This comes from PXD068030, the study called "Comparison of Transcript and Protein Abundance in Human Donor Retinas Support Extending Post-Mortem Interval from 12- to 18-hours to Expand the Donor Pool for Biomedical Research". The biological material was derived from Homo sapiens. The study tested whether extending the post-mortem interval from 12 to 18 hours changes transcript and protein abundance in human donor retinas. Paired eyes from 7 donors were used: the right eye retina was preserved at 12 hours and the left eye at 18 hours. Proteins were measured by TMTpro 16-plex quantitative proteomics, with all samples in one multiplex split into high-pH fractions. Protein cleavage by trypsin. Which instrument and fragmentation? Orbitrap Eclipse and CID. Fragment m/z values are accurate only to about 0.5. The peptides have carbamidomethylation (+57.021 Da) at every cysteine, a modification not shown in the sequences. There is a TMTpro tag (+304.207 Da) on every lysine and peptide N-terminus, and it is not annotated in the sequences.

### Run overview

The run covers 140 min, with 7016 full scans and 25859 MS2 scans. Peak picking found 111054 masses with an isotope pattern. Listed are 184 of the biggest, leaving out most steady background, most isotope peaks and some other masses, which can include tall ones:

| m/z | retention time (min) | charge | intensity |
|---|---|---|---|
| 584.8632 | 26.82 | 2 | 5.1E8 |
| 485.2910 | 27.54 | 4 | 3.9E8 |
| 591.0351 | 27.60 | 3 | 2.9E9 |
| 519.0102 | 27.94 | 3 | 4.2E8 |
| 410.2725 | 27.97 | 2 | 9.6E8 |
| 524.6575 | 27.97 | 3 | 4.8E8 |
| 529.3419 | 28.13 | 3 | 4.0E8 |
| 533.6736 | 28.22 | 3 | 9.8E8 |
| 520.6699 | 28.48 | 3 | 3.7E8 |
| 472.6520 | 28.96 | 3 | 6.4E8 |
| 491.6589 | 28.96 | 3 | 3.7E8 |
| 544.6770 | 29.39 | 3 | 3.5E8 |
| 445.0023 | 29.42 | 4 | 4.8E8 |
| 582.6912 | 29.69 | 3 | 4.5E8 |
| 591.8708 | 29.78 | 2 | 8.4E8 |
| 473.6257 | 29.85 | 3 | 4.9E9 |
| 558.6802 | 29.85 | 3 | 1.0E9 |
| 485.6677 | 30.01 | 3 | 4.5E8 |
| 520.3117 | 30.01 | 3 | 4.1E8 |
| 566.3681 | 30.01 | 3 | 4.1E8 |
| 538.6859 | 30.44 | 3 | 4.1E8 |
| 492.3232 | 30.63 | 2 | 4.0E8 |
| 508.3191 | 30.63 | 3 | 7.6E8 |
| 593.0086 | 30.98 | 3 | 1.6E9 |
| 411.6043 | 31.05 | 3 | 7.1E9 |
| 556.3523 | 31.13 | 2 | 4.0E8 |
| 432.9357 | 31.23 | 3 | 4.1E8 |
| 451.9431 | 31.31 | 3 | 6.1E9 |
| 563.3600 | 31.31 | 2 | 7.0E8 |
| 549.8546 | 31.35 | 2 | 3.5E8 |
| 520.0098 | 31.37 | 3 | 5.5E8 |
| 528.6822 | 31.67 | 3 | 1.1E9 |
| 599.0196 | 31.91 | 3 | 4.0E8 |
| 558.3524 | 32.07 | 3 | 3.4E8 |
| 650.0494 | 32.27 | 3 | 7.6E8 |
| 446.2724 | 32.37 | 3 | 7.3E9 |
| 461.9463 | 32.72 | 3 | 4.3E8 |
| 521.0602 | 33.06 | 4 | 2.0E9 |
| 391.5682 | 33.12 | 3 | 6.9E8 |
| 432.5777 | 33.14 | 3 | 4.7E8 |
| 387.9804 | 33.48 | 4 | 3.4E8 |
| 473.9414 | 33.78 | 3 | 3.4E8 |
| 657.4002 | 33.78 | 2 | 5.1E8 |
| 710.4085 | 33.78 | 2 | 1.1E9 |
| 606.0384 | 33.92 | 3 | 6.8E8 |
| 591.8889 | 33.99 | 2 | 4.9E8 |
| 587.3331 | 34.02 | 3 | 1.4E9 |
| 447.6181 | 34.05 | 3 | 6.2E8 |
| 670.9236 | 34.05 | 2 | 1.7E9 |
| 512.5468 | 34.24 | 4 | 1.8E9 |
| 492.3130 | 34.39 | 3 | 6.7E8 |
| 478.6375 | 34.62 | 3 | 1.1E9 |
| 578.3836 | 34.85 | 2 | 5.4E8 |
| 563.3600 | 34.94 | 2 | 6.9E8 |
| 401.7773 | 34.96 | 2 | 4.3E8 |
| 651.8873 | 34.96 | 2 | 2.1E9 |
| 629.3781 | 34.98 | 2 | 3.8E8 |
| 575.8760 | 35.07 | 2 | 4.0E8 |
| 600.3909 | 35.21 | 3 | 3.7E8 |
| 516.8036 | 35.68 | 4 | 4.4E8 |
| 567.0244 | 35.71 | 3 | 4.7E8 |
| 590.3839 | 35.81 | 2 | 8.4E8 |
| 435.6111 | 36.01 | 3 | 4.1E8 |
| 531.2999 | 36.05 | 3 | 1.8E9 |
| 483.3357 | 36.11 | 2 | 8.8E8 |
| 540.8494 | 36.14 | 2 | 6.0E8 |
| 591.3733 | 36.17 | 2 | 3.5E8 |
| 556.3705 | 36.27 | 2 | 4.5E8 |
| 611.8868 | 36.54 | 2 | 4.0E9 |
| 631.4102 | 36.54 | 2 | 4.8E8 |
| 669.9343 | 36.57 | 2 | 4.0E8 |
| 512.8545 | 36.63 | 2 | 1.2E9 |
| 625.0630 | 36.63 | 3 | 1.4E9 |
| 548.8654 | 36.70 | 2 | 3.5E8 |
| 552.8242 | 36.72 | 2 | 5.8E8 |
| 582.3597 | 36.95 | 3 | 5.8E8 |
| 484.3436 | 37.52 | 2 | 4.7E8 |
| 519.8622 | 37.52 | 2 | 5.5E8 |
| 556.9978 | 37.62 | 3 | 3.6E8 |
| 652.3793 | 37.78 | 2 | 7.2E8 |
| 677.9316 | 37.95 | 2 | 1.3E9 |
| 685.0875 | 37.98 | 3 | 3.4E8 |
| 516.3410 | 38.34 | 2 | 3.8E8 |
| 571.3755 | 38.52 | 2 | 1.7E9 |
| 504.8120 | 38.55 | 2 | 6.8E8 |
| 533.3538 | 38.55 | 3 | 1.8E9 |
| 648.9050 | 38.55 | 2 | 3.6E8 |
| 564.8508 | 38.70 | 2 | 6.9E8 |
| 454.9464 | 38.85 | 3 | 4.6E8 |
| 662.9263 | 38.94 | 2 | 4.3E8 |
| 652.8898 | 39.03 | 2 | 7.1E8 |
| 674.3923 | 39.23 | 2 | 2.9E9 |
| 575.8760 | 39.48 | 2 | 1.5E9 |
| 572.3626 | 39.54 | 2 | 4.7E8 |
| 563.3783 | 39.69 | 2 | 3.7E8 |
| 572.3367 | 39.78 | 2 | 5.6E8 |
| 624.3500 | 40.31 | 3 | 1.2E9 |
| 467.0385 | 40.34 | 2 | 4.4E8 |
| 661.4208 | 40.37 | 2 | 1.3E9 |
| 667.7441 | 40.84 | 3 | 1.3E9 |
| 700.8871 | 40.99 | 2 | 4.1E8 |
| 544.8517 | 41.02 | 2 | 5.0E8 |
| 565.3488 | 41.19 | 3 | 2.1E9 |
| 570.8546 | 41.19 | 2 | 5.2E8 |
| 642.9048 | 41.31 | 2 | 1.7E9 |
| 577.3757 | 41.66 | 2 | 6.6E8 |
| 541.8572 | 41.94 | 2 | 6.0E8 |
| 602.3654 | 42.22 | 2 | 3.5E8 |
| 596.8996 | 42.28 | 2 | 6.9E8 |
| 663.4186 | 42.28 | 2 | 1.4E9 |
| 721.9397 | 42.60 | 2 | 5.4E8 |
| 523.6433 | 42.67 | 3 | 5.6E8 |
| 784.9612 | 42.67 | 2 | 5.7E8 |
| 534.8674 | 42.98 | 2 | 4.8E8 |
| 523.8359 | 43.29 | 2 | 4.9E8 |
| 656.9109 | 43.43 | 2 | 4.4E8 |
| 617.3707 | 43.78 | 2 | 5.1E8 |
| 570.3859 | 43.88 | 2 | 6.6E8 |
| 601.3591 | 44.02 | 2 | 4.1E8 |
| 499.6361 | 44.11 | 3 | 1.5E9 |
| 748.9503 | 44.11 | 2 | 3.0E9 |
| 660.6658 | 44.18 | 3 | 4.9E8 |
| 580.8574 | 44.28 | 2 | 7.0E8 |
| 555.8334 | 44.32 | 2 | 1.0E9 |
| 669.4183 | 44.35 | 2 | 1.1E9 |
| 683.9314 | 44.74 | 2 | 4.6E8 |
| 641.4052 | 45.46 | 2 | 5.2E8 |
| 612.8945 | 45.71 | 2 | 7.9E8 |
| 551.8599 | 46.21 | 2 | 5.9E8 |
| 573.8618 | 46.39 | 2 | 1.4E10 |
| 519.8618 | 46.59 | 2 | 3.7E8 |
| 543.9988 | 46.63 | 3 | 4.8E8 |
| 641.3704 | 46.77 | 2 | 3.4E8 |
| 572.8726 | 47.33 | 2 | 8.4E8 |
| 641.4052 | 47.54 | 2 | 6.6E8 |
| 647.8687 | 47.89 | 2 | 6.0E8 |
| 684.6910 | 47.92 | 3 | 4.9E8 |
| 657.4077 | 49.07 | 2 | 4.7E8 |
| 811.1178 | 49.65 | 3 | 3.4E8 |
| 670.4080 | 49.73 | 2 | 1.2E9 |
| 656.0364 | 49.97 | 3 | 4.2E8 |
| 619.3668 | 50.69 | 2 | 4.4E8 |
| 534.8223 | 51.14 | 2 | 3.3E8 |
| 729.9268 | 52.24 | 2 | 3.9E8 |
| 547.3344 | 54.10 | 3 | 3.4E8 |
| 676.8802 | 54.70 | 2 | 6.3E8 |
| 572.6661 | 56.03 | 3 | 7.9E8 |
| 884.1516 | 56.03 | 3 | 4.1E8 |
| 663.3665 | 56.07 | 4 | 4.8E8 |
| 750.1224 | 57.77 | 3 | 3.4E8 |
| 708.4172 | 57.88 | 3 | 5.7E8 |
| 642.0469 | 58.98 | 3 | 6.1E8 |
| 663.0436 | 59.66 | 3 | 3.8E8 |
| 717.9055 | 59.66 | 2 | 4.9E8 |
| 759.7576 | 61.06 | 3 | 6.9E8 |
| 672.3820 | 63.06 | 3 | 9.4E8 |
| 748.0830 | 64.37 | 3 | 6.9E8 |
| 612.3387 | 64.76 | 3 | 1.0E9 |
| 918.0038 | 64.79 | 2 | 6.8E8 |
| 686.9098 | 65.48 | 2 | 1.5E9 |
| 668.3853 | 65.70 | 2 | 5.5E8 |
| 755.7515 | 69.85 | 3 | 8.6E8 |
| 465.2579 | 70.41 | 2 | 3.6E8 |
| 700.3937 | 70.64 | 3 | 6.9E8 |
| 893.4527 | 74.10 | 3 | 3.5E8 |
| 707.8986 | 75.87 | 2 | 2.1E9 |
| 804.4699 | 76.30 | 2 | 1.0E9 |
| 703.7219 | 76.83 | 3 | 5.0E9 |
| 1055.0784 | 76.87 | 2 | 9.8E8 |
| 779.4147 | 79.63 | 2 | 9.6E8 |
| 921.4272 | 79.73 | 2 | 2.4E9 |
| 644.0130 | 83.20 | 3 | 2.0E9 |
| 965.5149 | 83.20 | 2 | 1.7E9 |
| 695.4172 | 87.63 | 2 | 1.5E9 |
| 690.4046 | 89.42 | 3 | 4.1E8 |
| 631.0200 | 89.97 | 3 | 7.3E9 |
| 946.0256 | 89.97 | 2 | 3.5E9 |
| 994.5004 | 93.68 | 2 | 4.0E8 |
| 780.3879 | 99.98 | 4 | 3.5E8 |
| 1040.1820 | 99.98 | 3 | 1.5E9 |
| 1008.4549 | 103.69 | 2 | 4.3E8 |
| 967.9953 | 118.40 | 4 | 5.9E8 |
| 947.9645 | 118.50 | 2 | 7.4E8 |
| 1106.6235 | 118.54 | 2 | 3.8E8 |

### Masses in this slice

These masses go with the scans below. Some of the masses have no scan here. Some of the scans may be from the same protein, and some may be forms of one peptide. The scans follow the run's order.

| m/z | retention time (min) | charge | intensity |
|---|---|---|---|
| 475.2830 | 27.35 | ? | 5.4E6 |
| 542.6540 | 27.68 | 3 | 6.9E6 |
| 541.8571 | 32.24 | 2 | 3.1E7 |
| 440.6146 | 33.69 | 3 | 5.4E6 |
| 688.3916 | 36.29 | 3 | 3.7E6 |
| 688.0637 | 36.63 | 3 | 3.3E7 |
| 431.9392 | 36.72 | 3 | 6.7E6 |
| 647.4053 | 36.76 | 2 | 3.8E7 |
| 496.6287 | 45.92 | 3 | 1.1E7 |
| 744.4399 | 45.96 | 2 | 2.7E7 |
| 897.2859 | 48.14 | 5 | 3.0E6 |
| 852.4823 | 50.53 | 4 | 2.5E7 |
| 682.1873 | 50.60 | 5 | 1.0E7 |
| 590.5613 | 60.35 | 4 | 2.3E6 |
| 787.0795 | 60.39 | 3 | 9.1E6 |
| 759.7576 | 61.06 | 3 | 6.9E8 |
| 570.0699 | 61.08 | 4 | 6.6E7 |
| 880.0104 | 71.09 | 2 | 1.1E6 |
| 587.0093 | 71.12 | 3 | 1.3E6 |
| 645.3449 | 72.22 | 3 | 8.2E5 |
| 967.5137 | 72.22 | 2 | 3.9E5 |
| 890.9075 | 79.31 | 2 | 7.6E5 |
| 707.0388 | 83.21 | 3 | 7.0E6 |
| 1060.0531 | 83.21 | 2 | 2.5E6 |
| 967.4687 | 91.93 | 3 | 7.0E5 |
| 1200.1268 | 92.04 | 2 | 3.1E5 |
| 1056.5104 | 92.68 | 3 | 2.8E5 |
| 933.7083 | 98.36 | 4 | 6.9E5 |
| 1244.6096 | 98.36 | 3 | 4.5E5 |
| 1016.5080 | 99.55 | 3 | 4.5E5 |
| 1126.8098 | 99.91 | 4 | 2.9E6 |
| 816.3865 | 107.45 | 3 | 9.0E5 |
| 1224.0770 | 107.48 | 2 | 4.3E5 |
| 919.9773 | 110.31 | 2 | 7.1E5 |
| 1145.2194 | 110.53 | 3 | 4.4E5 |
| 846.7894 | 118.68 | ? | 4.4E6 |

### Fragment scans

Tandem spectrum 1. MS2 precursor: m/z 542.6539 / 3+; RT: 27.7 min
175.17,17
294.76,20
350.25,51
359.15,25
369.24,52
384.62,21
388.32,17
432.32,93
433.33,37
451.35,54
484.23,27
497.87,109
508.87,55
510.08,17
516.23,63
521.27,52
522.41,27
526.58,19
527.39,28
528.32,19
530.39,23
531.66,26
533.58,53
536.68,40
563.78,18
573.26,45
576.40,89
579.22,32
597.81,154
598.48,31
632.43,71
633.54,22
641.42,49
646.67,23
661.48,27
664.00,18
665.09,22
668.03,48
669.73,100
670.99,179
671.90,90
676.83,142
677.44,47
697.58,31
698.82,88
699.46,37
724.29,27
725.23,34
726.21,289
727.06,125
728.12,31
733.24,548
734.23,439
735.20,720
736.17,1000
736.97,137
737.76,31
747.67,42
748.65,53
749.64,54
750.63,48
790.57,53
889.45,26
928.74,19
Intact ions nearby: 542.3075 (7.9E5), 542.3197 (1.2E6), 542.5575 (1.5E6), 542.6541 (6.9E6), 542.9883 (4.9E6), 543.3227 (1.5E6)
Peaks accounted for:
mz,ion
432.32,y(4)
889.45,y(8)
497.87,b(3)++ +KQE
533.58,b(4)++ +A
597.81,b(5)++ +E
641.42,b(6)++ +S
676.83,b(7)++ +A
726.21,b(8)++ +V
First choice: KQEAESAVR, probability 90%

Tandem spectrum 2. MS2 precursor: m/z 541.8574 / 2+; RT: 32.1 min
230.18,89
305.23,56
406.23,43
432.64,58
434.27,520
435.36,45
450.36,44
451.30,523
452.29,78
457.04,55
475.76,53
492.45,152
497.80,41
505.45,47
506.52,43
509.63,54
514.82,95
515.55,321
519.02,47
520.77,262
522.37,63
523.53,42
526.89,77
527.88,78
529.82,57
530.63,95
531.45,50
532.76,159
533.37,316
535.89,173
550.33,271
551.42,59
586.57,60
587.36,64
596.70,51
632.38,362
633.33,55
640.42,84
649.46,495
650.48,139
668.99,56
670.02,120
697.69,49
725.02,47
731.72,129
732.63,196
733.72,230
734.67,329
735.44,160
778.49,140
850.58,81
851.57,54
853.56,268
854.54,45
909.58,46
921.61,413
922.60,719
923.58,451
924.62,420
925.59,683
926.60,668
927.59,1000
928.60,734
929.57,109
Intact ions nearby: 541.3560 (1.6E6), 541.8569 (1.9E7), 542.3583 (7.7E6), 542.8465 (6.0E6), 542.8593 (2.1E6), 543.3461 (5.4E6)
Peaks accounted for: nothing assigned
First choice: unassigned

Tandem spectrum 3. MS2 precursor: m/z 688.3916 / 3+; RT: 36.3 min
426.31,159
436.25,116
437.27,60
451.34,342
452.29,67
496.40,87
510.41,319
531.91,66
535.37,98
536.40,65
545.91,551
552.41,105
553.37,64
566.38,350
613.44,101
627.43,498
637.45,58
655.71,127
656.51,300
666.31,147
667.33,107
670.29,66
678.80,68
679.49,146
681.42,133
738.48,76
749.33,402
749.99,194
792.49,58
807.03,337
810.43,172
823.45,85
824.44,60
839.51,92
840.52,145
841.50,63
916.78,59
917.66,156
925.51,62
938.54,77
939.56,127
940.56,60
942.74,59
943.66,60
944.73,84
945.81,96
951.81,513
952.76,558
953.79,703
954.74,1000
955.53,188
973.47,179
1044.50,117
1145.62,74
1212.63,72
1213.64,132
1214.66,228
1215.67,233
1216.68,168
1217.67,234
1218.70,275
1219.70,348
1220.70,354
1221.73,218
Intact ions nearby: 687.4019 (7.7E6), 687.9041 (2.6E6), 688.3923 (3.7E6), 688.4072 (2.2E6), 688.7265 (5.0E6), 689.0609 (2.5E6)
Peaks accounted for:
mz,ion
451.34,y(1) +K
566.38,y(2) +D
681.42,y(3) +N(deam)
810.43,y(4) +E
973.47,y(5) +Y
1044.50,y(6) +A
1212.63,y(8) +PA
426.31,b(2)++ +KN
510.41,b(4)++ +PA
545.91,b(5)++ +A
627.43,b(6)++ +Y
749.33,b(8)++ +EN(deam)
807.03,b(9)++ +D
792.49,y(4)-H2O
823.45,a(2)
452.29,y(1) isotope
First choice: KNPAAYEN(deam)DK, probability 99%

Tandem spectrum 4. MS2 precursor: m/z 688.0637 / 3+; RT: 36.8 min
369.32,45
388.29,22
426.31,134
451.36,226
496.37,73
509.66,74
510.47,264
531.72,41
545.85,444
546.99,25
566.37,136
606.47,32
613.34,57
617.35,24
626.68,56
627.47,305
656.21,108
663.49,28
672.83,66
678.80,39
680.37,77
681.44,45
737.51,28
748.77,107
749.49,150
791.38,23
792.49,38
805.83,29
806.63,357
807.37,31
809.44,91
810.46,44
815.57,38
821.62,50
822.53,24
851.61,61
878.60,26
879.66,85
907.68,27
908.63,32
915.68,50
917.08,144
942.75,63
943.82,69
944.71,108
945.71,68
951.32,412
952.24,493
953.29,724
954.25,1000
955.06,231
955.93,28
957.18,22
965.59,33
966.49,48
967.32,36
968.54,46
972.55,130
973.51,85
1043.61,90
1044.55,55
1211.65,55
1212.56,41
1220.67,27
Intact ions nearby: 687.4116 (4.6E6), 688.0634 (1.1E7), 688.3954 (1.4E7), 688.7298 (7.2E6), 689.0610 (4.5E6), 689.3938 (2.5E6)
Against scan 3, the neutral mass is about 0.98 Da lighter. Recurring here: scan 3's b(2)++, b(4)++, b(5)++, b(6)++, b(9)++, y(1) and y(2).
Peaks accounted for:
mz,ion
451.36,y(1) +K
566.37,y(2) +D
680.37,y(3) +N
809.44,y(4) +E
972.55,y(5) +Y
1043.61,y(6) +A
1211.65,y(8) +PA
606.47,y(8)++
737.51,b(1) +K
369.32,b(1)++
851.61,b(2) +N
426.31,b(2)++
510.47,b(4)++ +PA
545.85,b(5)++ +A
627.47,b(6)++ +Y
748.77,b(8)++ +EN
806.63,b(9)++ +D
810.46,y(4) isotope
973.51,y(5) isotope
1044.55,y(6) isotope
1212.56,y(8) isotope
First choice: KNPAAYENDK, probability 99%

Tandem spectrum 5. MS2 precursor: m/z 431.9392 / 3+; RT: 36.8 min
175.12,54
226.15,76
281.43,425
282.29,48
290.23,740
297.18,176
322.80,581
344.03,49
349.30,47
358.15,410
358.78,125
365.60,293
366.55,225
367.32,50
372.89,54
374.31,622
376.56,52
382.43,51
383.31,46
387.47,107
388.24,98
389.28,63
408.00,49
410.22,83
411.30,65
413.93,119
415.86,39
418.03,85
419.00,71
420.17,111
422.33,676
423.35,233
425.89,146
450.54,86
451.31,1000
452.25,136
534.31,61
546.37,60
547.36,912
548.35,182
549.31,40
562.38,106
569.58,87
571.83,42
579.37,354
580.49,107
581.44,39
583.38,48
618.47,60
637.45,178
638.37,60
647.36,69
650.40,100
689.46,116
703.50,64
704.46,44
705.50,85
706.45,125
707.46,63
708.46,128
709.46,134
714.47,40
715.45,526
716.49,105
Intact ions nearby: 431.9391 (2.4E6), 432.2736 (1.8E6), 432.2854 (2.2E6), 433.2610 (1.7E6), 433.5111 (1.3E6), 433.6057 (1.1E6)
Peaks accounted for:
mz,ion
451.31,y(1) +K
579.37,y(3) +AG
290.23,y(3)++
650.40,y(4) +A
374.31,y(5)++ +P
547.36,b(2) +EL
715.45,b(4) +PA
358.15,b(4)++
422.33,b(6)++ +AG
562.38,y(3)-NH3
452.25,y(1) isotope
548.35,b(2) isotope
580.49,y(3) isotope
716.49,b(4) isotope
First choice: ELPAAGK, probability 90%

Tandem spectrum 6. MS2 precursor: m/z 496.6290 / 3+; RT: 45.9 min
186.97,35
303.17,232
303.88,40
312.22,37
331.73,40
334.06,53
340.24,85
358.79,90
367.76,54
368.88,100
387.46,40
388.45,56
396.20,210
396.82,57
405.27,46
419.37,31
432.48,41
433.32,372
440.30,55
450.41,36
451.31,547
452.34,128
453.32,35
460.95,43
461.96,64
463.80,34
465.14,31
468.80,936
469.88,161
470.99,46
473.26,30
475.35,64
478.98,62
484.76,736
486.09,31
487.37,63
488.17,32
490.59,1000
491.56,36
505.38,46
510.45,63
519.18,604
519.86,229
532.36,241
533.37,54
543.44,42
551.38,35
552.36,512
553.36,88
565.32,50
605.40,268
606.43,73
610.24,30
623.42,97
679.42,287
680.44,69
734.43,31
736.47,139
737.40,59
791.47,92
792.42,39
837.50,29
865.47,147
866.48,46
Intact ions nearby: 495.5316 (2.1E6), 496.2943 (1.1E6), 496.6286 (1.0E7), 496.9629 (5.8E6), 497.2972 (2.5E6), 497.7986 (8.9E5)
Peaks accounted for:
mz,ion
451.31,y(1) +K
552.36,y(2) +T
623.42,y(3) +A
478.98,y(6)++ +FGE
532.36,b(2) +QV
679.42,b(3) +F
340.24,b(3)++
736.47,b(4) +G
368.88,b(4)++
865.47,b(5) +E
468.80,b(6)++ +A
519.18,b(7)++ +T
605.40,y(3)-H2O
791.47,y(5)-H2O
396.20,y(5)-H2O++
433.32,b(1) or b(5)++
490.59,p-H2O+++
452.34,y(1) isotope
533.37,b(2) isotope
553.36,y(2) isotope
680.44,b(3) isotope
737.40,b(4) isotope
866.48,b(5) isotope
First choice: QVFGEATK, probability 99%

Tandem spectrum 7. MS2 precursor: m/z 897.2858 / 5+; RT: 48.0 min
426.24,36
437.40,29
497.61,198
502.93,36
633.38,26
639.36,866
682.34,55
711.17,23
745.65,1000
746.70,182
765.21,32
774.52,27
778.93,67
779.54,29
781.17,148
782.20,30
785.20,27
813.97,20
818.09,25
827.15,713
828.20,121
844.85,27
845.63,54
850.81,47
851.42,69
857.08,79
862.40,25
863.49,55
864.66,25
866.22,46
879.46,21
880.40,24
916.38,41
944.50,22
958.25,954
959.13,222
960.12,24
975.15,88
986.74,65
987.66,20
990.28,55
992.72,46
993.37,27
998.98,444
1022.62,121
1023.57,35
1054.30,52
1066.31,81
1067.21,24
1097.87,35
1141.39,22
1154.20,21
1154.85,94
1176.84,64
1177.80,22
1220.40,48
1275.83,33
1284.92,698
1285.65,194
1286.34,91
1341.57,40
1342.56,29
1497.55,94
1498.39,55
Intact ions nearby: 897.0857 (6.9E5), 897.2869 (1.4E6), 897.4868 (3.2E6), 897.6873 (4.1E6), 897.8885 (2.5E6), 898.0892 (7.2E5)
Peaks accounted for:
mz,ion
863.49,y(5)
745.65,y(8)++ +PPK
781.17,y(9)++ +A
958.25,y(12)++ +PQE
1066.31,y(14)++ +SE
1022.62,b(7)
827.15,b(10)++ +PTK
1097.87,b(16)++
1141.39,b(17)++ +S
1176.84,b(18)++ +A
1284.92,b(20)++ +SE
1497.55,b(24)++
864.66,y(5) isotope
1023.57,b(7) isotope
First choice: EEASTSLPTKPTQGASSASEPQEAPPKPAEDK, probability 90%

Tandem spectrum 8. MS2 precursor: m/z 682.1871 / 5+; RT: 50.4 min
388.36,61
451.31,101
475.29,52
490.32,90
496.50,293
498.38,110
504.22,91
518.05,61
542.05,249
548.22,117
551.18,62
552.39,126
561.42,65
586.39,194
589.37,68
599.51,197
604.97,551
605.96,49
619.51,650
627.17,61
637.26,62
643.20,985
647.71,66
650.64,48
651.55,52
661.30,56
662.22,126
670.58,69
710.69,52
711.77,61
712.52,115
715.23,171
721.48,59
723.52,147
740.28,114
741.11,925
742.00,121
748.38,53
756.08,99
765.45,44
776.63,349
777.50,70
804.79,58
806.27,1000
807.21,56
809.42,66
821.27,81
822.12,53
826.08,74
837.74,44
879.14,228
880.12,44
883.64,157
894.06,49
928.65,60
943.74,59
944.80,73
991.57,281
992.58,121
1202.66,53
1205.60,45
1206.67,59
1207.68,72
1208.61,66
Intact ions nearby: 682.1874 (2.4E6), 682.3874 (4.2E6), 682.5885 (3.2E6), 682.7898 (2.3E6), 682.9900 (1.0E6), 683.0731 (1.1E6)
Peaks accounted for:
mz,ion
451.31,y(1) +K
552.39,y(2) +T
651.55,y(3) +V
991.57,y(6) +PNE
496.50,y(6)++
741.11,y(8)++ +GK
776.63,y(9)++ +A
826.08,y(10)++ +V
883.64,y(11)++ +D
542.05,b(4)++
721.48,b(7)++ +EET
879.14,b(10)++ +SID
928.65,b(11)++ +V
806.27,b(14)+++ +AGK
712.52,y(7)++ or b(7)-H2O++
First choice: ESKEEETSIDVAGKPNEVTK, probability 99%

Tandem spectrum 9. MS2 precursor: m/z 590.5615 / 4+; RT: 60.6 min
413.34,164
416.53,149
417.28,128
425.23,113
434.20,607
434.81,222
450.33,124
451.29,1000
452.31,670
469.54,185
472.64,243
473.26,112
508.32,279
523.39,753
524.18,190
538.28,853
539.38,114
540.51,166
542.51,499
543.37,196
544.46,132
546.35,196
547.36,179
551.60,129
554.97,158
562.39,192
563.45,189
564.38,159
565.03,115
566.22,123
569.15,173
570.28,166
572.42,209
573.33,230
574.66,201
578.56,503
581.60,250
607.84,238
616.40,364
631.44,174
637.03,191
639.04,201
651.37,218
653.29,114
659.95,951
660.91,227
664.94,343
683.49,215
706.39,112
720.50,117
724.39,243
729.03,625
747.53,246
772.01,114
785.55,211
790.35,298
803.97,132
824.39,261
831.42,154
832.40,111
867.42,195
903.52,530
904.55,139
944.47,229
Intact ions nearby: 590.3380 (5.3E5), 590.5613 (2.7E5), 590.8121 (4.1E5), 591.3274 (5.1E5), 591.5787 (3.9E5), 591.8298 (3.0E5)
Peaks accounted for:
mz,ion
651.37,y(5)
542.51,y(6)++ +K
607.84,y(7)++ +M
664.94,y(8)++ +N
729.03,y(9)++ +Q
785.55,y(10)++ +I
546.35,b(2) +LQ
790.35,b(4) +DE
903.52,b(5) +I
573.33,b(7)++ +QN
639.04,b(8)++ +M
904.55,b(5) isotope
First choice: LQDEIQNMKEEM(ox)AR, probability 98%

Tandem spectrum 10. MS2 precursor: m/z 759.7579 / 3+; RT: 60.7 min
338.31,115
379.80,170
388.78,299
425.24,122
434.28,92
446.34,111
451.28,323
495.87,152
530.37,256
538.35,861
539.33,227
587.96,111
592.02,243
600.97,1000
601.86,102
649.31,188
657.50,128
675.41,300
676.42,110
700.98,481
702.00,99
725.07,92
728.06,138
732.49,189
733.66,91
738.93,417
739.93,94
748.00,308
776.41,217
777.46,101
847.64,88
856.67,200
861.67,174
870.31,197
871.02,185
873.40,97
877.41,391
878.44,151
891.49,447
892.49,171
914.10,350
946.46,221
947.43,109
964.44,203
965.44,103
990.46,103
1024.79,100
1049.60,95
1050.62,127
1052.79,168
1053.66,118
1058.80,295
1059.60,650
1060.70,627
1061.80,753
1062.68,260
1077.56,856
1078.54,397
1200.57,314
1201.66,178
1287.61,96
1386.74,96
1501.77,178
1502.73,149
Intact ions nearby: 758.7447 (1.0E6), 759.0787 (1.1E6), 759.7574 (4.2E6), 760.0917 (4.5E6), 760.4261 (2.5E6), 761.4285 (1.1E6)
Peaks accounted for:
mz,ion
451.28,y(1) +K
538.35,y(2) +S
675.41,y(3) +H
338.31,y(3)++
776.41,y(4) +T
388.78,y(4)++
891.49,y(5) +D
446.34,y(5)++
990.46,y(6) +V
495.87,y(6)++
1200.57,y(8) +PL
600.97,y(8)++
657.50,y(9)++ +L
700.98,y(10)++ +S
649.31,b(3) +ETN
877.41,b(5) +LD
964.44,b(6) +S
1077.56,b(7) +L
587.96,b(8)++ +P
1287.61,b(9) +L
1386.74,b(10) +V
1501.77,b(11) +D
870.31,b(13)++ +TH
914.10,b(14)++ +S
873.40,y(5)-H2O
946.46,b(6)-H2O
530.37,b(7)-H2O++
434.28,b(1) or y(1)-NH3
676.42,y(3) isotope
777.46,y(4) isotope
878.44,b(5) isotope
892.49,y(5) isotope
965.44,b(6) isotope
1078.54,b(7) isotope
1201.66,y(8) isotope
1502.73,b(11) isotope
First choice: ETNLDSLPLVDTHSK, probability 99%

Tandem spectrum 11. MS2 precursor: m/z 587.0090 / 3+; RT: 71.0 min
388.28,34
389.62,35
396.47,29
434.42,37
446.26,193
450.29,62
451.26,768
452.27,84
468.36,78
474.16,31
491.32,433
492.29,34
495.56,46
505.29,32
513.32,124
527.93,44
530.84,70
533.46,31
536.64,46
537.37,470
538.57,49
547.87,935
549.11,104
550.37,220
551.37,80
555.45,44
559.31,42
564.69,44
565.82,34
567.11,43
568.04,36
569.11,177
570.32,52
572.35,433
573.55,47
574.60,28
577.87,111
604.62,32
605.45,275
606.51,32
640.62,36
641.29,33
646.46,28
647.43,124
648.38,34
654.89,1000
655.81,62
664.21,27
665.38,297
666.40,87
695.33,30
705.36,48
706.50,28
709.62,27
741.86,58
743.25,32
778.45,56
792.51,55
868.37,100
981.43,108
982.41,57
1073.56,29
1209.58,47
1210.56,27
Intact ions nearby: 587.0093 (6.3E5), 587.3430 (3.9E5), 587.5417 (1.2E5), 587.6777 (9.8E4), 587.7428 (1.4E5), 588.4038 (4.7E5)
Peaks accounted for:
mz,ion
451.26,y(1) +K
550.37,y(2) +V
665.38,y(3) +D
778.45,y(4) +I
446.26,y(5)++ +L
527.93,y(6)++ +Y
705.36,b(4)
868.37,b(5) +Y
981.43,b(6) +L
491.32,b(6)++
547.87,b(7)++ +I
1209.58,b(8) +D
605.45,b(8)++
654.89,b(9)++ +V
647.43,y(3)-H2O
452.27,y(1) isotope
551.37,y(2) isotope
666.40,y(3) isotope
706.50,b(4) isotope
982.41,b(6) isotope
First choice: EN(deam)GVYLIDVK, probability 95%

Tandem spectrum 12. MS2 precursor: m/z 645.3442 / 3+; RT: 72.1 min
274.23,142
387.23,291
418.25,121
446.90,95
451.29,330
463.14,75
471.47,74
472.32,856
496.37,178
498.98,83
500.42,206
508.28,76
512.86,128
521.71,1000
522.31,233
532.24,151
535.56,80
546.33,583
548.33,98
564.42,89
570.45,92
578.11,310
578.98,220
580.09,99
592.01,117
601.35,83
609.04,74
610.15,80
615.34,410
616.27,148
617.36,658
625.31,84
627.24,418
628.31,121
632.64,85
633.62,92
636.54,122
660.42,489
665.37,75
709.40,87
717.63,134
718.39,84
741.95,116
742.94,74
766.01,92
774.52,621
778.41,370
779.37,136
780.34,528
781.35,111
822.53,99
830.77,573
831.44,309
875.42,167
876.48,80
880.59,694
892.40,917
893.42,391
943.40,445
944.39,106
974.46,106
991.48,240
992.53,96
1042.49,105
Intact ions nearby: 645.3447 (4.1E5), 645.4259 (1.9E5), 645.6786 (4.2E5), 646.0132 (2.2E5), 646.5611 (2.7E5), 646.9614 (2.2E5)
Peaks accounted for:
mz,ion
274.23,y(2) +VR
387.23,y(3) +I
500.42,y(4) +I
615.34,y(5) +D
778.41,y(6) +Y
892.40,y(7) +N
446.90,y(7)++
991.48,y(8) +V
496.37,y(8)++
665.37,b(4)
780.34,b(5) +D
943.40,b(6) +Y
1042.49,b(7) +V
521.71,b(7)++
660.42,b(9)++ +NY
774.52,b(11)++ +DI
830.77,b(12)++ +I
880.59,b(13)++ +V
875.42,y(7)-NH3
974.46,y(8)-NH3
512.86,b(7)-H2O++
451.29,a(2)
616.27,y(5) isotope
779.37,y(6) isotope
781.35,b(5) isotope
876.48,y(7)-NH3 isotope
893.42,y(7) isotope
944.39,b(6) isotope
992.53,y(8) isotope
First choice: SSVSDYVNYDIIVR, probability 99%

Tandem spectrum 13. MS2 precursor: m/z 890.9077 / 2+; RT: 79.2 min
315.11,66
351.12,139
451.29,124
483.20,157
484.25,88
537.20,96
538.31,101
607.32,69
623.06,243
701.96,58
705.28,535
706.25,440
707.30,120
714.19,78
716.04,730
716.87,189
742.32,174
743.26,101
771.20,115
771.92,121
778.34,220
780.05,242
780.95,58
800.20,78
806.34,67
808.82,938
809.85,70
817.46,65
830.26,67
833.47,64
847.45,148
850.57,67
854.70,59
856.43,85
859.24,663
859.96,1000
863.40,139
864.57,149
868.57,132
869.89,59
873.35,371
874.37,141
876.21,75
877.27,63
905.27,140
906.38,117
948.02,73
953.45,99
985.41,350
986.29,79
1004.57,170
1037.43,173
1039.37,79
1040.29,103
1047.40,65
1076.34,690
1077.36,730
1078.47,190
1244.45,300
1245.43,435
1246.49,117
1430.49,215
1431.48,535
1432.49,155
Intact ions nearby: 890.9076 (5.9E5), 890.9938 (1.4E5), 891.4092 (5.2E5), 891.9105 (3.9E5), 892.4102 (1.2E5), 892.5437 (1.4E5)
Peaks accounted for:
mz,ion
351.12,y(3) +QGF
537.20,y(4) +W
705.28,y(6) +PA
876.21,y(8) +GN
1039.37,y(9) +Y
742.32,b(4)
905.27,b(5) +Y
1076.34,b(7) +GN
1244.45,b(9) +PA
1430.49,b(10) +W
859.24,y(8)-NH3
714.19,a(4)
743.26,b(4) isotope
First choice: GCGYYGNPAWQGF, probability 75%

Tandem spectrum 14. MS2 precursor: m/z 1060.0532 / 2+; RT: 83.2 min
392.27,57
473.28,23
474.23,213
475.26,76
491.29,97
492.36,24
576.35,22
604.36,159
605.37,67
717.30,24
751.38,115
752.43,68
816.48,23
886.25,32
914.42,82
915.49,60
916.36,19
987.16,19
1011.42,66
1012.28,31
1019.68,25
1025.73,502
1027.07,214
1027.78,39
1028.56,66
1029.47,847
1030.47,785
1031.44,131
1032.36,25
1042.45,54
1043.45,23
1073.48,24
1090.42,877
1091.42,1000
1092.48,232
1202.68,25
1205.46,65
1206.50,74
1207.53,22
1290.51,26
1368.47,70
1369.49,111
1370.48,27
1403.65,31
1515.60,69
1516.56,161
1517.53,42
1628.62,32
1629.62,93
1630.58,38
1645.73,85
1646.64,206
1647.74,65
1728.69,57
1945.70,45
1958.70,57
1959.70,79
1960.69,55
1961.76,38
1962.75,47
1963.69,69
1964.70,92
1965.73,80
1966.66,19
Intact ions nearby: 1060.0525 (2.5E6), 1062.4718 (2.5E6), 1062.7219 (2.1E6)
Peaks accounted for:
mz,ion
474.23,y(4)
717.30,y(6) +QD
1090.42,y(9) +PYL
1205.46,y(10) +D
1368.47,y(11) +Y
1515.60,y(12) +F
392.27,b(1) +S
491.29,b(2) +V
604.36,b(3) +I
751.38,b(4) +F
914.42,b(5) +Y
1029.47,b(6) +D
1645.73,b(11)
1073.48,y(9)-NH3
473.28,b(2)-H2O
1011.42,b(6)-H2O
576.35,a(3)
475.26,y(4) isotope
492.36,b(2) isotope
605.37,b(3) isotope
752.43,b(4) isotope
915.49,b(5) isotope
1012.28,b(6)-H2O isotope
First choice: SVIFYDPYLQDGIER, probability 99%

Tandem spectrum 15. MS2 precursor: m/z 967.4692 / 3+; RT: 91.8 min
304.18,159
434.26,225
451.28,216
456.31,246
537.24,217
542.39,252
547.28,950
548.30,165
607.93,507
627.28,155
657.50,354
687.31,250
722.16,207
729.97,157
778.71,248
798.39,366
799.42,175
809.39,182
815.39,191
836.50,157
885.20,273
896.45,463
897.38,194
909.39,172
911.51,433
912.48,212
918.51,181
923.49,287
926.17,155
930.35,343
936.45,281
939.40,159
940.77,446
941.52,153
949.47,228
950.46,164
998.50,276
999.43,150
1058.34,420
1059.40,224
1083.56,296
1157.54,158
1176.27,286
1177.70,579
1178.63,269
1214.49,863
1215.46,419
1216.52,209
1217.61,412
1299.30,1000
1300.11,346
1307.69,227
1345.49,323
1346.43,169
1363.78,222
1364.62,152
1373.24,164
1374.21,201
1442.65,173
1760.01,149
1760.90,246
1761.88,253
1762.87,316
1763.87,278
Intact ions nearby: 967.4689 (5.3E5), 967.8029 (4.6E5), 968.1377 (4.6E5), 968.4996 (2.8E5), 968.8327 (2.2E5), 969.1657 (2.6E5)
Peaks accounted for:
mz,ion
304.18,y(2) +ER
687.31,y(5) +HMD
815.39,y(6) +Q
930.35,y(7) +D
1058.34,y(8) +Q
1157.54,y(9) +V
1214.49,y(10) +G
1345.49,y(11) +M
729.97,y(12)++ +L
909.39,y(15)++ +MVE
1177.70,y(21)++
434.26,b(1) +E
547.28,b(2) +L
798.39,b(5) +PPG
911.51,b(6) +I
456.31,b(6)++
1083.56,b(8) +GD
542.39,b(8)++
657.50,b(10)++ +MV
1442.65,b(11) +E
722.16,b(11)++
778.71,b(12)++ +L
1176.27,b(19)++
1299.30,b(21)++ +MD
1363.78,b(22)++ +E
607.93,y(10)++ or b(9)++
548.30,b(2) isotope
799.42,b(5) isotope
912.48,b(6) isotope
1059.40,y(8) isotope
1215.46,y(10) isotope
1346.43,y(11) isotope
First choice: ELPPGIGDMVELMGVQDQHMDER, probability 99%

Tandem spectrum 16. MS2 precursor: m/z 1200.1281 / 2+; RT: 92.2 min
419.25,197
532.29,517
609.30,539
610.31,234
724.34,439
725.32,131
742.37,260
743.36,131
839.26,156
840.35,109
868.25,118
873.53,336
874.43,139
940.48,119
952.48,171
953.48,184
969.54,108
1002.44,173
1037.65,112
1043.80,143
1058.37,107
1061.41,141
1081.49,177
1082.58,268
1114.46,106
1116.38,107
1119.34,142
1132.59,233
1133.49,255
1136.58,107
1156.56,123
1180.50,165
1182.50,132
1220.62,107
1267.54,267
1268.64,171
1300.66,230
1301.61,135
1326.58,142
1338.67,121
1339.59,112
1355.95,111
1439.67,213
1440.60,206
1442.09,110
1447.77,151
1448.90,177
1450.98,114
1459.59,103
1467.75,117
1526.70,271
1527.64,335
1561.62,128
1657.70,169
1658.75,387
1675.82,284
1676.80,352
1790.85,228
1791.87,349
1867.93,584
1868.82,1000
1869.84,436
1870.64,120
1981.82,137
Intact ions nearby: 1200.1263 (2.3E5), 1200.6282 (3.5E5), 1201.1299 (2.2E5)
Peaks accounted for:
mz,ion
609.30,y(5)
724.34,y(6) +D
839.26,y(7) +D
952.48,y(8) +I
1081.49,y(9) +E
1180.50,y(10) +V
1267.54,y(11) +S
1338.67,y(12) +A
1439.67,y(13) +T
1526.70,y(14) +S
1657.70,y(15) +M
1867.93,y(17) +PI
419.25,b(1) +N
532.29,b(2) +L
742.37,b(4) +PI
873.53,b(5) +M
1132.59,b(8) +STA
1447.77,b(11) +SVE
1675.82,b(13) +ID
1790.85,b(14) +D
1300.66,b(10)-H2O
1658.75,b(13)-NH3
610.31,y(5) isotope
743.36,b(4) isotope
840.35,y(7) isotope
874.43,b(5) isotope
1268.64,y(11) isotope
1301.61,b(10)-H2O isotope
1339.59,y(12) isotope
1440.60,y(13) isotope
1676.80,b(13) isotope
First choice: NLPIMSTASVEIDDALYSR, probability 99%

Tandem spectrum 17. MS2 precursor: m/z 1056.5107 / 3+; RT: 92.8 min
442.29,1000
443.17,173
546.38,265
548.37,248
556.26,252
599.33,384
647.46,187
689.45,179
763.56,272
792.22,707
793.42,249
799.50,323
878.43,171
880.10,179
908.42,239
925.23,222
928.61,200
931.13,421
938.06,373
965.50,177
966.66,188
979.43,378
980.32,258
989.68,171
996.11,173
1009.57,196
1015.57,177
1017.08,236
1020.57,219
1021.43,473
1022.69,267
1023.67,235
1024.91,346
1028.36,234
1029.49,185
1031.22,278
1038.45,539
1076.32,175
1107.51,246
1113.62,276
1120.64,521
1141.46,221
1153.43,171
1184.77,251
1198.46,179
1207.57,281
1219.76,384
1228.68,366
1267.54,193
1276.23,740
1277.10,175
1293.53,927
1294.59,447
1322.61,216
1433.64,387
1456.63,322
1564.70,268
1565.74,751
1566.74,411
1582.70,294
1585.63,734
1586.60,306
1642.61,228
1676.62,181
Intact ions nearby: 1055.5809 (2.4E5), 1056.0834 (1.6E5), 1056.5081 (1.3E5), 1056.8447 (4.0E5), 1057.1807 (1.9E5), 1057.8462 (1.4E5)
Peaks accounted for:
mz,ion
442.29,y(4)
599.33,y(5) +R(cit)
799.50,y(7) +SL
928.61,y(8) +E
1113.62,y(10) +NA
763.56,y(13)++ +PWE
1582.70,y(14) +G
792.22,y(14)++
938.06,y(16)++ +YE
1031.22,y(17)++ +W
908.42,b(5)
979.43,b(6) +A
1107.51,b(8) +AG
1293.53,b(9) +W
647.46,b(9)++
1456.63,b(10) +Y
1585.63,b(11) +E
1642.61,b(12) +G
1028.36,b(15)++ +PWE
1120.64,b(17)++ +NA
1228.68,b(19)++ +ES
1564.70,y(14)-H2O
1219.76,b(19)-H2O++
1276.23,b(20)-H2O++
443.17,y(4) isotope
980.32,b(6) isotope
1294.59,b(9) isotope
1586.60,b(11) isotope
First choice: SQSWDAAGWYEGPWENAESLR(cit)PLGR, probability 85%

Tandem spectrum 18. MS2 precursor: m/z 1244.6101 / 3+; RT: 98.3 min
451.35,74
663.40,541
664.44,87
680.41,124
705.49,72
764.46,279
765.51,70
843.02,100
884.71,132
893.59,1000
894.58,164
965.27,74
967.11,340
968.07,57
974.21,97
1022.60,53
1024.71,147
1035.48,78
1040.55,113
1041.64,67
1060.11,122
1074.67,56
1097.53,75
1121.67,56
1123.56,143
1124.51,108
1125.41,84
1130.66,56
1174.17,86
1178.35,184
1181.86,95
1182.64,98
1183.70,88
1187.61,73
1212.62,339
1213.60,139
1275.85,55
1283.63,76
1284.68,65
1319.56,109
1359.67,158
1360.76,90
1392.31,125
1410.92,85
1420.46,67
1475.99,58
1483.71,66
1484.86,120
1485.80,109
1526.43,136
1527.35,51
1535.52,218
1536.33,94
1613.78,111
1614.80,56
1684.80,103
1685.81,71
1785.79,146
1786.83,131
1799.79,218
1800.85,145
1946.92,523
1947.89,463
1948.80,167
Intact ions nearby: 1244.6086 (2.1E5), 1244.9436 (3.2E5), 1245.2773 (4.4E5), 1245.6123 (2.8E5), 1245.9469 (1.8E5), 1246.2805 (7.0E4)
Peaks accounted for:
mz,ion
451.35,y(1) +K
663.40,y(3) +PD
764.46,y(4) +T
893.59,y(5) +E
1040.55,y(6) +F
1097.53,y(7) +G
1212.62,y(8) +N(deam)
1359.67,y(9) +F
680.41,y(9)++
1785.79,y(13)
967.11,y(14)++ +F
1024.71,y(15)++ +D
1060.11,y(16)++ +A
1181.86,y(18)++ +DQ
1275.85,y(20)++ +TS
705.49,b(4)
1035.48,b(7) +NTD
1182.64,b(8) +F
1283.63,b(9) +T
1613.78,b(12) +SDQ
1684.80,b(13) +A
843.02,b(13)++
1799.79,b(14) +D
1946.92,b(15) +F
974.21,b(15)++
1130.66,b(18)++ +PDT
1420.46,b(23)++
1484.86,b(24)++ +E
1535.52,b(25)++ +T
1121.67,b(18)-H2O++
1178.35,b(19)-H2O++
1526.43,b(25)-H2O++
664.44,y(3) isotope
765.51,y(4) isotope
894.58,y(5) isotope
1041.64,y(6) isotope
1183.70,b(8) isotope
1213.60,y(8) isotope
1284.68,b(9) isotope
1360.76,y(9) isotope
1614.80,b(12) isotope
1685.81,b(13) isotope
1786.83,y(13) isotope
1800.85,b(14) isotope
1947.89,b(15) isotope
First choice: TLSVNTDFTSDQADFPDTLFN(deam)GFETPDK, probability 95%

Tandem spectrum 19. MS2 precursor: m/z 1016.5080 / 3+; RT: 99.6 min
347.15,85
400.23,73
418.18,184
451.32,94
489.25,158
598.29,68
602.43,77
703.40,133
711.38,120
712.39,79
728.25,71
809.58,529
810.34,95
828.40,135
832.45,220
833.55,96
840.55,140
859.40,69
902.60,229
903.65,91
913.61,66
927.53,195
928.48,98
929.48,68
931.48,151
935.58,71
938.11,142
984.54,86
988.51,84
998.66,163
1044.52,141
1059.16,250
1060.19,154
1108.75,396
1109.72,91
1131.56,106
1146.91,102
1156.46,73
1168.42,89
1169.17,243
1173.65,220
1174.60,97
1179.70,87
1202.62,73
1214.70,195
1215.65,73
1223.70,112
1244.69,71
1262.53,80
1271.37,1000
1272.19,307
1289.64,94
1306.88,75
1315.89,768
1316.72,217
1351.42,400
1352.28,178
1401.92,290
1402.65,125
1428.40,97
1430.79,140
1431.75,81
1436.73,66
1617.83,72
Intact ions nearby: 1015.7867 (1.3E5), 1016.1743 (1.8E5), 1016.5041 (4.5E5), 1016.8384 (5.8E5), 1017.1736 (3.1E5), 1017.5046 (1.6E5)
Peaks accounted for:
mz,ion
347.15,y(3) +TAR
418.18,y(4) +A
489.25,y(5) +A
602.43,y(6) +I
703.40,y(7) +T
832.45,y(8) +E
931.48,y(9) +V
1044.52,y(10) +L
1173.65,y(11) +E
1244.69,y(12) +A
1430.79,y(14) +DA
828.40,b(4)
927.53,b(5) +V
984.54,b(6) +G
1131.56,b(7) +M(ox)
1202.62,b(8) +A
1289.64,b(9) +S
1617.83,b(12) +DNV
809.58,b(12)++
902.60,b(14)++ +DA
938.11,b(15)++ +A
1059.16,b(17)++ +EL
1108.75,b(18)++ +V
1223.70,b(20)++ +ET
1315.89,b(22)++ +IA
1351.42,b(23)++ +A
1401.92,b(24)++ +T
400.23,y(4)-H2O
913.61,y(9)-H2O
1214.70,b(20)-H2O++
1271.37,b(21)-H2O++
1306.88,b(22)-H2O++
1428.40,b(25)-H2O++
833.55,y(8) isotope
928.48,b(5) isotope
1431.75,y(14) isotope
First choice: SCLYVGM(ox)ASDNVDAAELVETIAATAR, probability 99%

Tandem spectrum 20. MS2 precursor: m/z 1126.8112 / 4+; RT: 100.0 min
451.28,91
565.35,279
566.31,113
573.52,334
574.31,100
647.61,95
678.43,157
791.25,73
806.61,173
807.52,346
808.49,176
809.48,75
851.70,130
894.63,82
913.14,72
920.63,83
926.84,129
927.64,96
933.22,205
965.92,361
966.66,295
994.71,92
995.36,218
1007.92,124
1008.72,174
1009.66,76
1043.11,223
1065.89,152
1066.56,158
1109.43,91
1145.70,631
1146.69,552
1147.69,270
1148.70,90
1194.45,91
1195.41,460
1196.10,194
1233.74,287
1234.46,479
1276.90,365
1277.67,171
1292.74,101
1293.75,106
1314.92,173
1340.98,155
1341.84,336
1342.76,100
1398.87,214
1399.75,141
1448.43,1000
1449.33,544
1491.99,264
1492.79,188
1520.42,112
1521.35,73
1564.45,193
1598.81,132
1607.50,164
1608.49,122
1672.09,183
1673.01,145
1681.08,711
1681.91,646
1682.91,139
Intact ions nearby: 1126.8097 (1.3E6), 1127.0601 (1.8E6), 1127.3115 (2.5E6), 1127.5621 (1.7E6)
Peaks accounted for:
mz,ion
451.28,y(1) +K
565.35,y(2) +N
678.43,y(3) +I
807.52,y(4) +E
920.63,y(5) +I
1145.70,y(7) +PQ
573.52,y(7)++
1292.74,y(8) +F
913.14,y(14)++
926.84,b(15)++
1065.89,b(17)++ +YD
1194.45,b(19)++ +EE
1340.98,b(21)++ +YE
566.31,y(2) isotope
808.49,y(4) isotope
1146.69,y(7) isotope
First choice: GTISVGVDATDLFDRYDEEYEDVSGSSFPQIEINK, probability 90%

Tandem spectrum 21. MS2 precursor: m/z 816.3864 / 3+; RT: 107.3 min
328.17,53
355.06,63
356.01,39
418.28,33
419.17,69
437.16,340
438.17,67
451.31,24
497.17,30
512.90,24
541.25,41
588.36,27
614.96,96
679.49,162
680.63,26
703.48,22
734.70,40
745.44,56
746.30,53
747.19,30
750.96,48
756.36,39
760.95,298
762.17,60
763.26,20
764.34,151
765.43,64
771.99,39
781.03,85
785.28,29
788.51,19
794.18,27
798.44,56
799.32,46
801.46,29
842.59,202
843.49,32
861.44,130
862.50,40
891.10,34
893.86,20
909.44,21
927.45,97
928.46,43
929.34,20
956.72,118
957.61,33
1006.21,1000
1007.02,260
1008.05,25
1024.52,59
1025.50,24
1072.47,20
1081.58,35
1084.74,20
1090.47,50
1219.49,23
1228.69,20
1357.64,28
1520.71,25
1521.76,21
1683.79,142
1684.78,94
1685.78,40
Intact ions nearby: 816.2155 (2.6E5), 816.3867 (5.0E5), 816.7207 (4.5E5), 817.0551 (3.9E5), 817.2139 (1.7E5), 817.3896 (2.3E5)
Peaks accounted for:
mz,ion
437.16,y(4)
764.34,y(7) +PMV
927.45,y(8) +Y
1090.47,y(9) +Y
1219.49,y(10) +E
861.44,b(6)
1024.52,b(7) +Y
1081.58,b(8) +G
1228.69,b(9) +F
614.96,b(9)++
1357.64,b(10) +E
679.49,b(10)++
1520.71,b(11) +Y
760.95,b(11)++
1683.79,b(12) +Y
842.59,b(12)++
891.10,b(13)++ +P
956.72,b(14)++ +M
1006.21,b(15)++ +V
419.17,y(4)-H2O
909.44,y(8)-H2O
1072.47,y(9)-H2O
438.17,y(4) isotope
765.43,y(7) isotope
862.50,b(6) isotope
928.46,y(8) isotope
1025.50,b(7) isotope
1521.76,b(11) isotope
1684.78,b(12) isotope
First choice: DLGDGVYGFEYYPMVPGTY, probability 99%

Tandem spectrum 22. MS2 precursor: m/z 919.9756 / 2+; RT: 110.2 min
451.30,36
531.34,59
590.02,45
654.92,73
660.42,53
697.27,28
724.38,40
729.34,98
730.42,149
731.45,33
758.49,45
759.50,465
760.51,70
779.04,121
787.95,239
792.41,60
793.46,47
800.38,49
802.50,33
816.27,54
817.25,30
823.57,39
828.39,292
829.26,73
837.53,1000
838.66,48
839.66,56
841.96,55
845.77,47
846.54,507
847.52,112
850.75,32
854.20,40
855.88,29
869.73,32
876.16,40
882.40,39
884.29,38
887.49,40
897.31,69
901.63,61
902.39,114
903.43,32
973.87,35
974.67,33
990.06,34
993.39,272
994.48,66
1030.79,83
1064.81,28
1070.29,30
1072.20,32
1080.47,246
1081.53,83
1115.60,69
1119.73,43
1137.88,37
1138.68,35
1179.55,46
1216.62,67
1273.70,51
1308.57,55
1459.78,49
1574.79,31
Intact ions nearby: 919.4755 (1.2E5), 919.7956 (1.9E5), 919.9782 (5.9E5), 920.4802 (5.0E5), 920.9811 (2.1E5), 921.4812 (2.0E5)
Peaks accounted for:
mz,ion
724.38,y(6)
993.39,y(9) +PGD
1080.47,y(10) +S
1179.55,y(11) +V
1308.57,y(12) +E
531.34,b(2) +LL
660.42,b(3) +E
759.50,b(4) +V
846.54,b(5) +S
1115.60,b(8) +PGD
1216.62,b(9) +T
1273.70,b(10) +G
1459.78,b(11) +W
1574.79,b(12) +D
828.39,b(5)-H2O
760.51,b(4) isotope
829.26,b(5)-H2O isotope
847.52,b(5) isotope
994.48,y(9) isotope
1081.53,y(10) isotope
First choice: LLEVSPGDTGWDVF, probability 99%

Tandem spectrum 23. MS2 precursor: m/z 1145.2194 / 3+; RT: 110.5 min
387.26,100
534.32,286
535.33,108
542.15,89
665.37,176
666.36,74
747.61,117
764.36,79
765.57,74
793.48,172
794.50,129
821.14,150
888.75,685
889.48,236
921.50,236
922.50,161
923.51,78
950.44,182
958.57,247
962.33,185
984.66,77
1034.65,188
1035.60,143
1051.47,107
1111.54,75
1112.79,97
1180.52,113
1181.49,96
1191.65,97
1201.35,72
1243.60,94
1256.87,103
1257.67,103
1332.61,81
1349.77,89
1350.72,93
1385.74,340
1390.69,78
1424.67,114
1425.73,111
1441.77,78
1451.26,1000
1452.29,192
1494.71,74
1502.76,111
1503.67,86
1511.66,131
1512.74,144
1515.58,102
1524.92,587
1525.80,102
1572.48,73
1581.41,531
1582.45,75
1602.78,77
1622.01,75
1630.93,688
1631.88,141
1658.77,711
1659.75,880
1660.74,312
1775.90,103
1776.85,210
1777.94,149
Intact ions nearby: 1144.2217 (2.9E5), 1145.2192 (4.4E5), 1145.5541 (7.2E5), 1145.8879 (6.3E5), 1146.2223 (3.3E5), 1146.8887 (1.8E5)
Peaks accounted for:
mz,ion
387.26,y(3) +IVR
534.32,y(4) +F
665.37,y(5) +M
793.48,y(6) +Q
921.50,y(7) +Q
1034.65,y(8) +L
1349.77,y(11) +DSL
1775.90,y(15)
888.75,y(15)++
962.33,y(16)++ +F
764.36,b(4)
950.44,b(6) +GE
1051.47,b(7) +T
1180.52,b(8) +E
1424.67,b(10) +DE
1511.66,b(11) +S
1658.77,b(12) +F
1332.61,y(11)-NH3
1494.71,b(11)-NH3
1191.65,b(19)-H2O++
1441.77,b(23)-H2O++
535.33,y(4) isotope
666.36,y(5) isotope
1035.60,y(8) isotope
1181.49,b(8) isotope
1350.72,y(11) isotope
1425.73,b(10) isotope
1512.74,b(11) isotope
1659.75,b(12) isotope
First choice: TNPFGETEDESFPEAEDSLLQQMFIVR, probability 99%

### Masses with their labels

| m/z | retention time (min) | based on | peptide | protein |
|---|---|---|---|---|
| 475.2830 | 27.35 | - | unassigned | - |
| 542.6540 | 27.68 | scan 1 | KQEAESAVR | DNAJC11 |
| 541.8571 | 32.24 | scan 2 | unassigned | - |
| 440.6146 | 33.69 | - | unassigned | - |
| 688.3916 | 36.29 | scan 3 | KNPAAYEN(deam)DK | UQCRQ |
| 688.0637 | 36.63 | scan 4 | KNPAAYENDK | UQCRQ |
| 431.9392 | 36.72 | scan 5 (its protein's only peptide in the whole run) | ELPAAGK | AFG1L (rests on one peptide) |
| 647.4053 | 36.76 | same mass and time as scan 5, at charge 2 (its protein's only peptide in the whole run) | ELPAAGK | AFG1L (rests on one peptide) |
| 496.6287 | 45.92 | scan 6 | QVFGEATK | CTSD |
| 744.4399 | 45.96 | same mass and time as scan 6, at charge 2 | QVFGEATK | CTSD |
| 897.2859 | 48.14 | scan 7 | EEASTSLPTKPTQGASSASEPQEAPPKPAEDK | CLPTM1 |
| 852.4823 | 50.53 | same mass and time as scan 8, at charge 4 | ESKEEETSIDVAGKPNEVTK | SLC16A1 |
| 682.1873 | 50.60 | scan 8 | ESKEEETSIDVAGKPNEVTK | SLC16A1 |
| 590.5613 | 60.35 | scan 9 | LQDEIQNMKEEM(ox)AR | VIM |
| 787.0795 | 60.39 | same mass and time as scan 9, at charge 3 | LQDEIQNMKEEM(ox)AR | VIM |
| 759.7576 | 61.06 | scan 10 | ETNLDSLPLVDTHSK | VIM |
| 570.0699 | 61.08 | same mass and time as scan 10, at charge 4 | ETNLDSLPLVDTHSK | VIM |
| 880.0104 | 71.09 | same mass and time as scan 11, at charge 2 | EN(deam)GVYLIDVK | FLNA |
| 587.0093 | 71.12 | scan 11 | EN(deam)GVYLIDVK | FLNA |
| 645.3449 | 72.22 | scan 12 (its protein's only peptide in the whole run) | SSVSDYVNYDIIVR | S1PR1 (rests on one peptide) |
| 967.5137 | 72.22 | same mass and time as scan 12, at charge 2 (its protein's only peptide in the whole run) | SSVSDYVNYDIIVR | S1PR1 (rests on one peptide) |
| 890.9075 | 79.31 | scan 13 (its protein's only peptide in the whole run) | GCGYYGNPAWQGF (uncertain) | RABGEF1, if the peptide is right (rests on one peptide) |
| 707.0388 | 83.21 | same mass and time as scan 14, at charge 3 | SVIFYDPYLQDGIER | CTBP2 (or a close relative) |
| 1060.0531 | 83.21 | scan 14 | SVIFYDPYLQDGIER | CTBP2 (or a close relative) |
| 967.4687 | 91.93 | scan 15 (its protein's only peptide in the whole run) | ELPPGIGDMVELMGVQDQHMDER | JAKMIP1 (rests on one peptide) |
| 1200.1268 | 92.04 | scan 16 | NLPIMSTASVEIDDALYSR | UBA6 |
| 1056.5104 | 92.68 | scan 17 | SQSWDAAGWYEGPWENAESLR(cit)PLGR | CTBP2 |
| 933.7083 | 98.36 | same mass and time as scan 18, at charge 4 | TLSVNTDFTSDQADFPDTLFN(deam)GFETPDK | ADARB1 |
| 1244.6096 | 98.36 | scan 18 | TLSVNTDFTSDQADFPDTLFN(deam)GFETPDK | ADARB1 |
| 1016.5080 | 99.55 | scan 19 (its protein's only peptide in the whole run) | SCLYVGM(ox)ASDNVDAAELVETIAATAR | PDXDC1 (rests on one peptide) |
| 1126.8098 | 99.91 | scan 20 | GTISVGVDATDLFDRYDEEYEDVSGSSFPQIEINK | DNAJC11 |
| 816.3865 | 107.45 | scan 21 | DLGDGVYGFEYYPMVPGTY | FLNA |
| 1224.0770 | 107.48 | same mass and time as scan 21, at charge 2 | DLGDGVYGFEYYPMVPGTY | FLNA |
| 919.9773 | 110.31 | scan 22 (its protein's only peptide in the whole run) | LLEVSPGDTGWDVF | TUBGCP3 (rests on one peptide) |
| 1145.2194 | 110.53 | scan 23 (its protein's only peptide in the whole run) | TNPFGETEDESFPEAEDSLLQQMFIVR | APPL2 (rests on one peptide) |
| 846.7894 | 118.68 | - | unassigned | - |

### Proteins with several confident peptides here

- Scans 1 and 20: 2 peptides of DnaJ homolog subfamily C member 11 (DNAJC11, Q9NVH1). These scans cover residues 127-161 and 435-443 of its 559 residues.
- Scans 9 and 10: 2 peptides of Vimentin (VIM, P08670). These scans cover residues 365-378 and 425-439 of its 466 residues.
- Scans 11 and 21: 2 peptides of Filamin-A (FLNA, P21333). These scans cover residues 532-550 and 2396-2405 of its 2647 residues.
- Scans 14 and 17: 2 peptides of Isoform 2 of C-terminal-binding protein 2 (CTBP2, P56545-2). These scans cover residues 13-37 and 745-759 of its 985 residues. 1 of the peptides could also come from a close relative.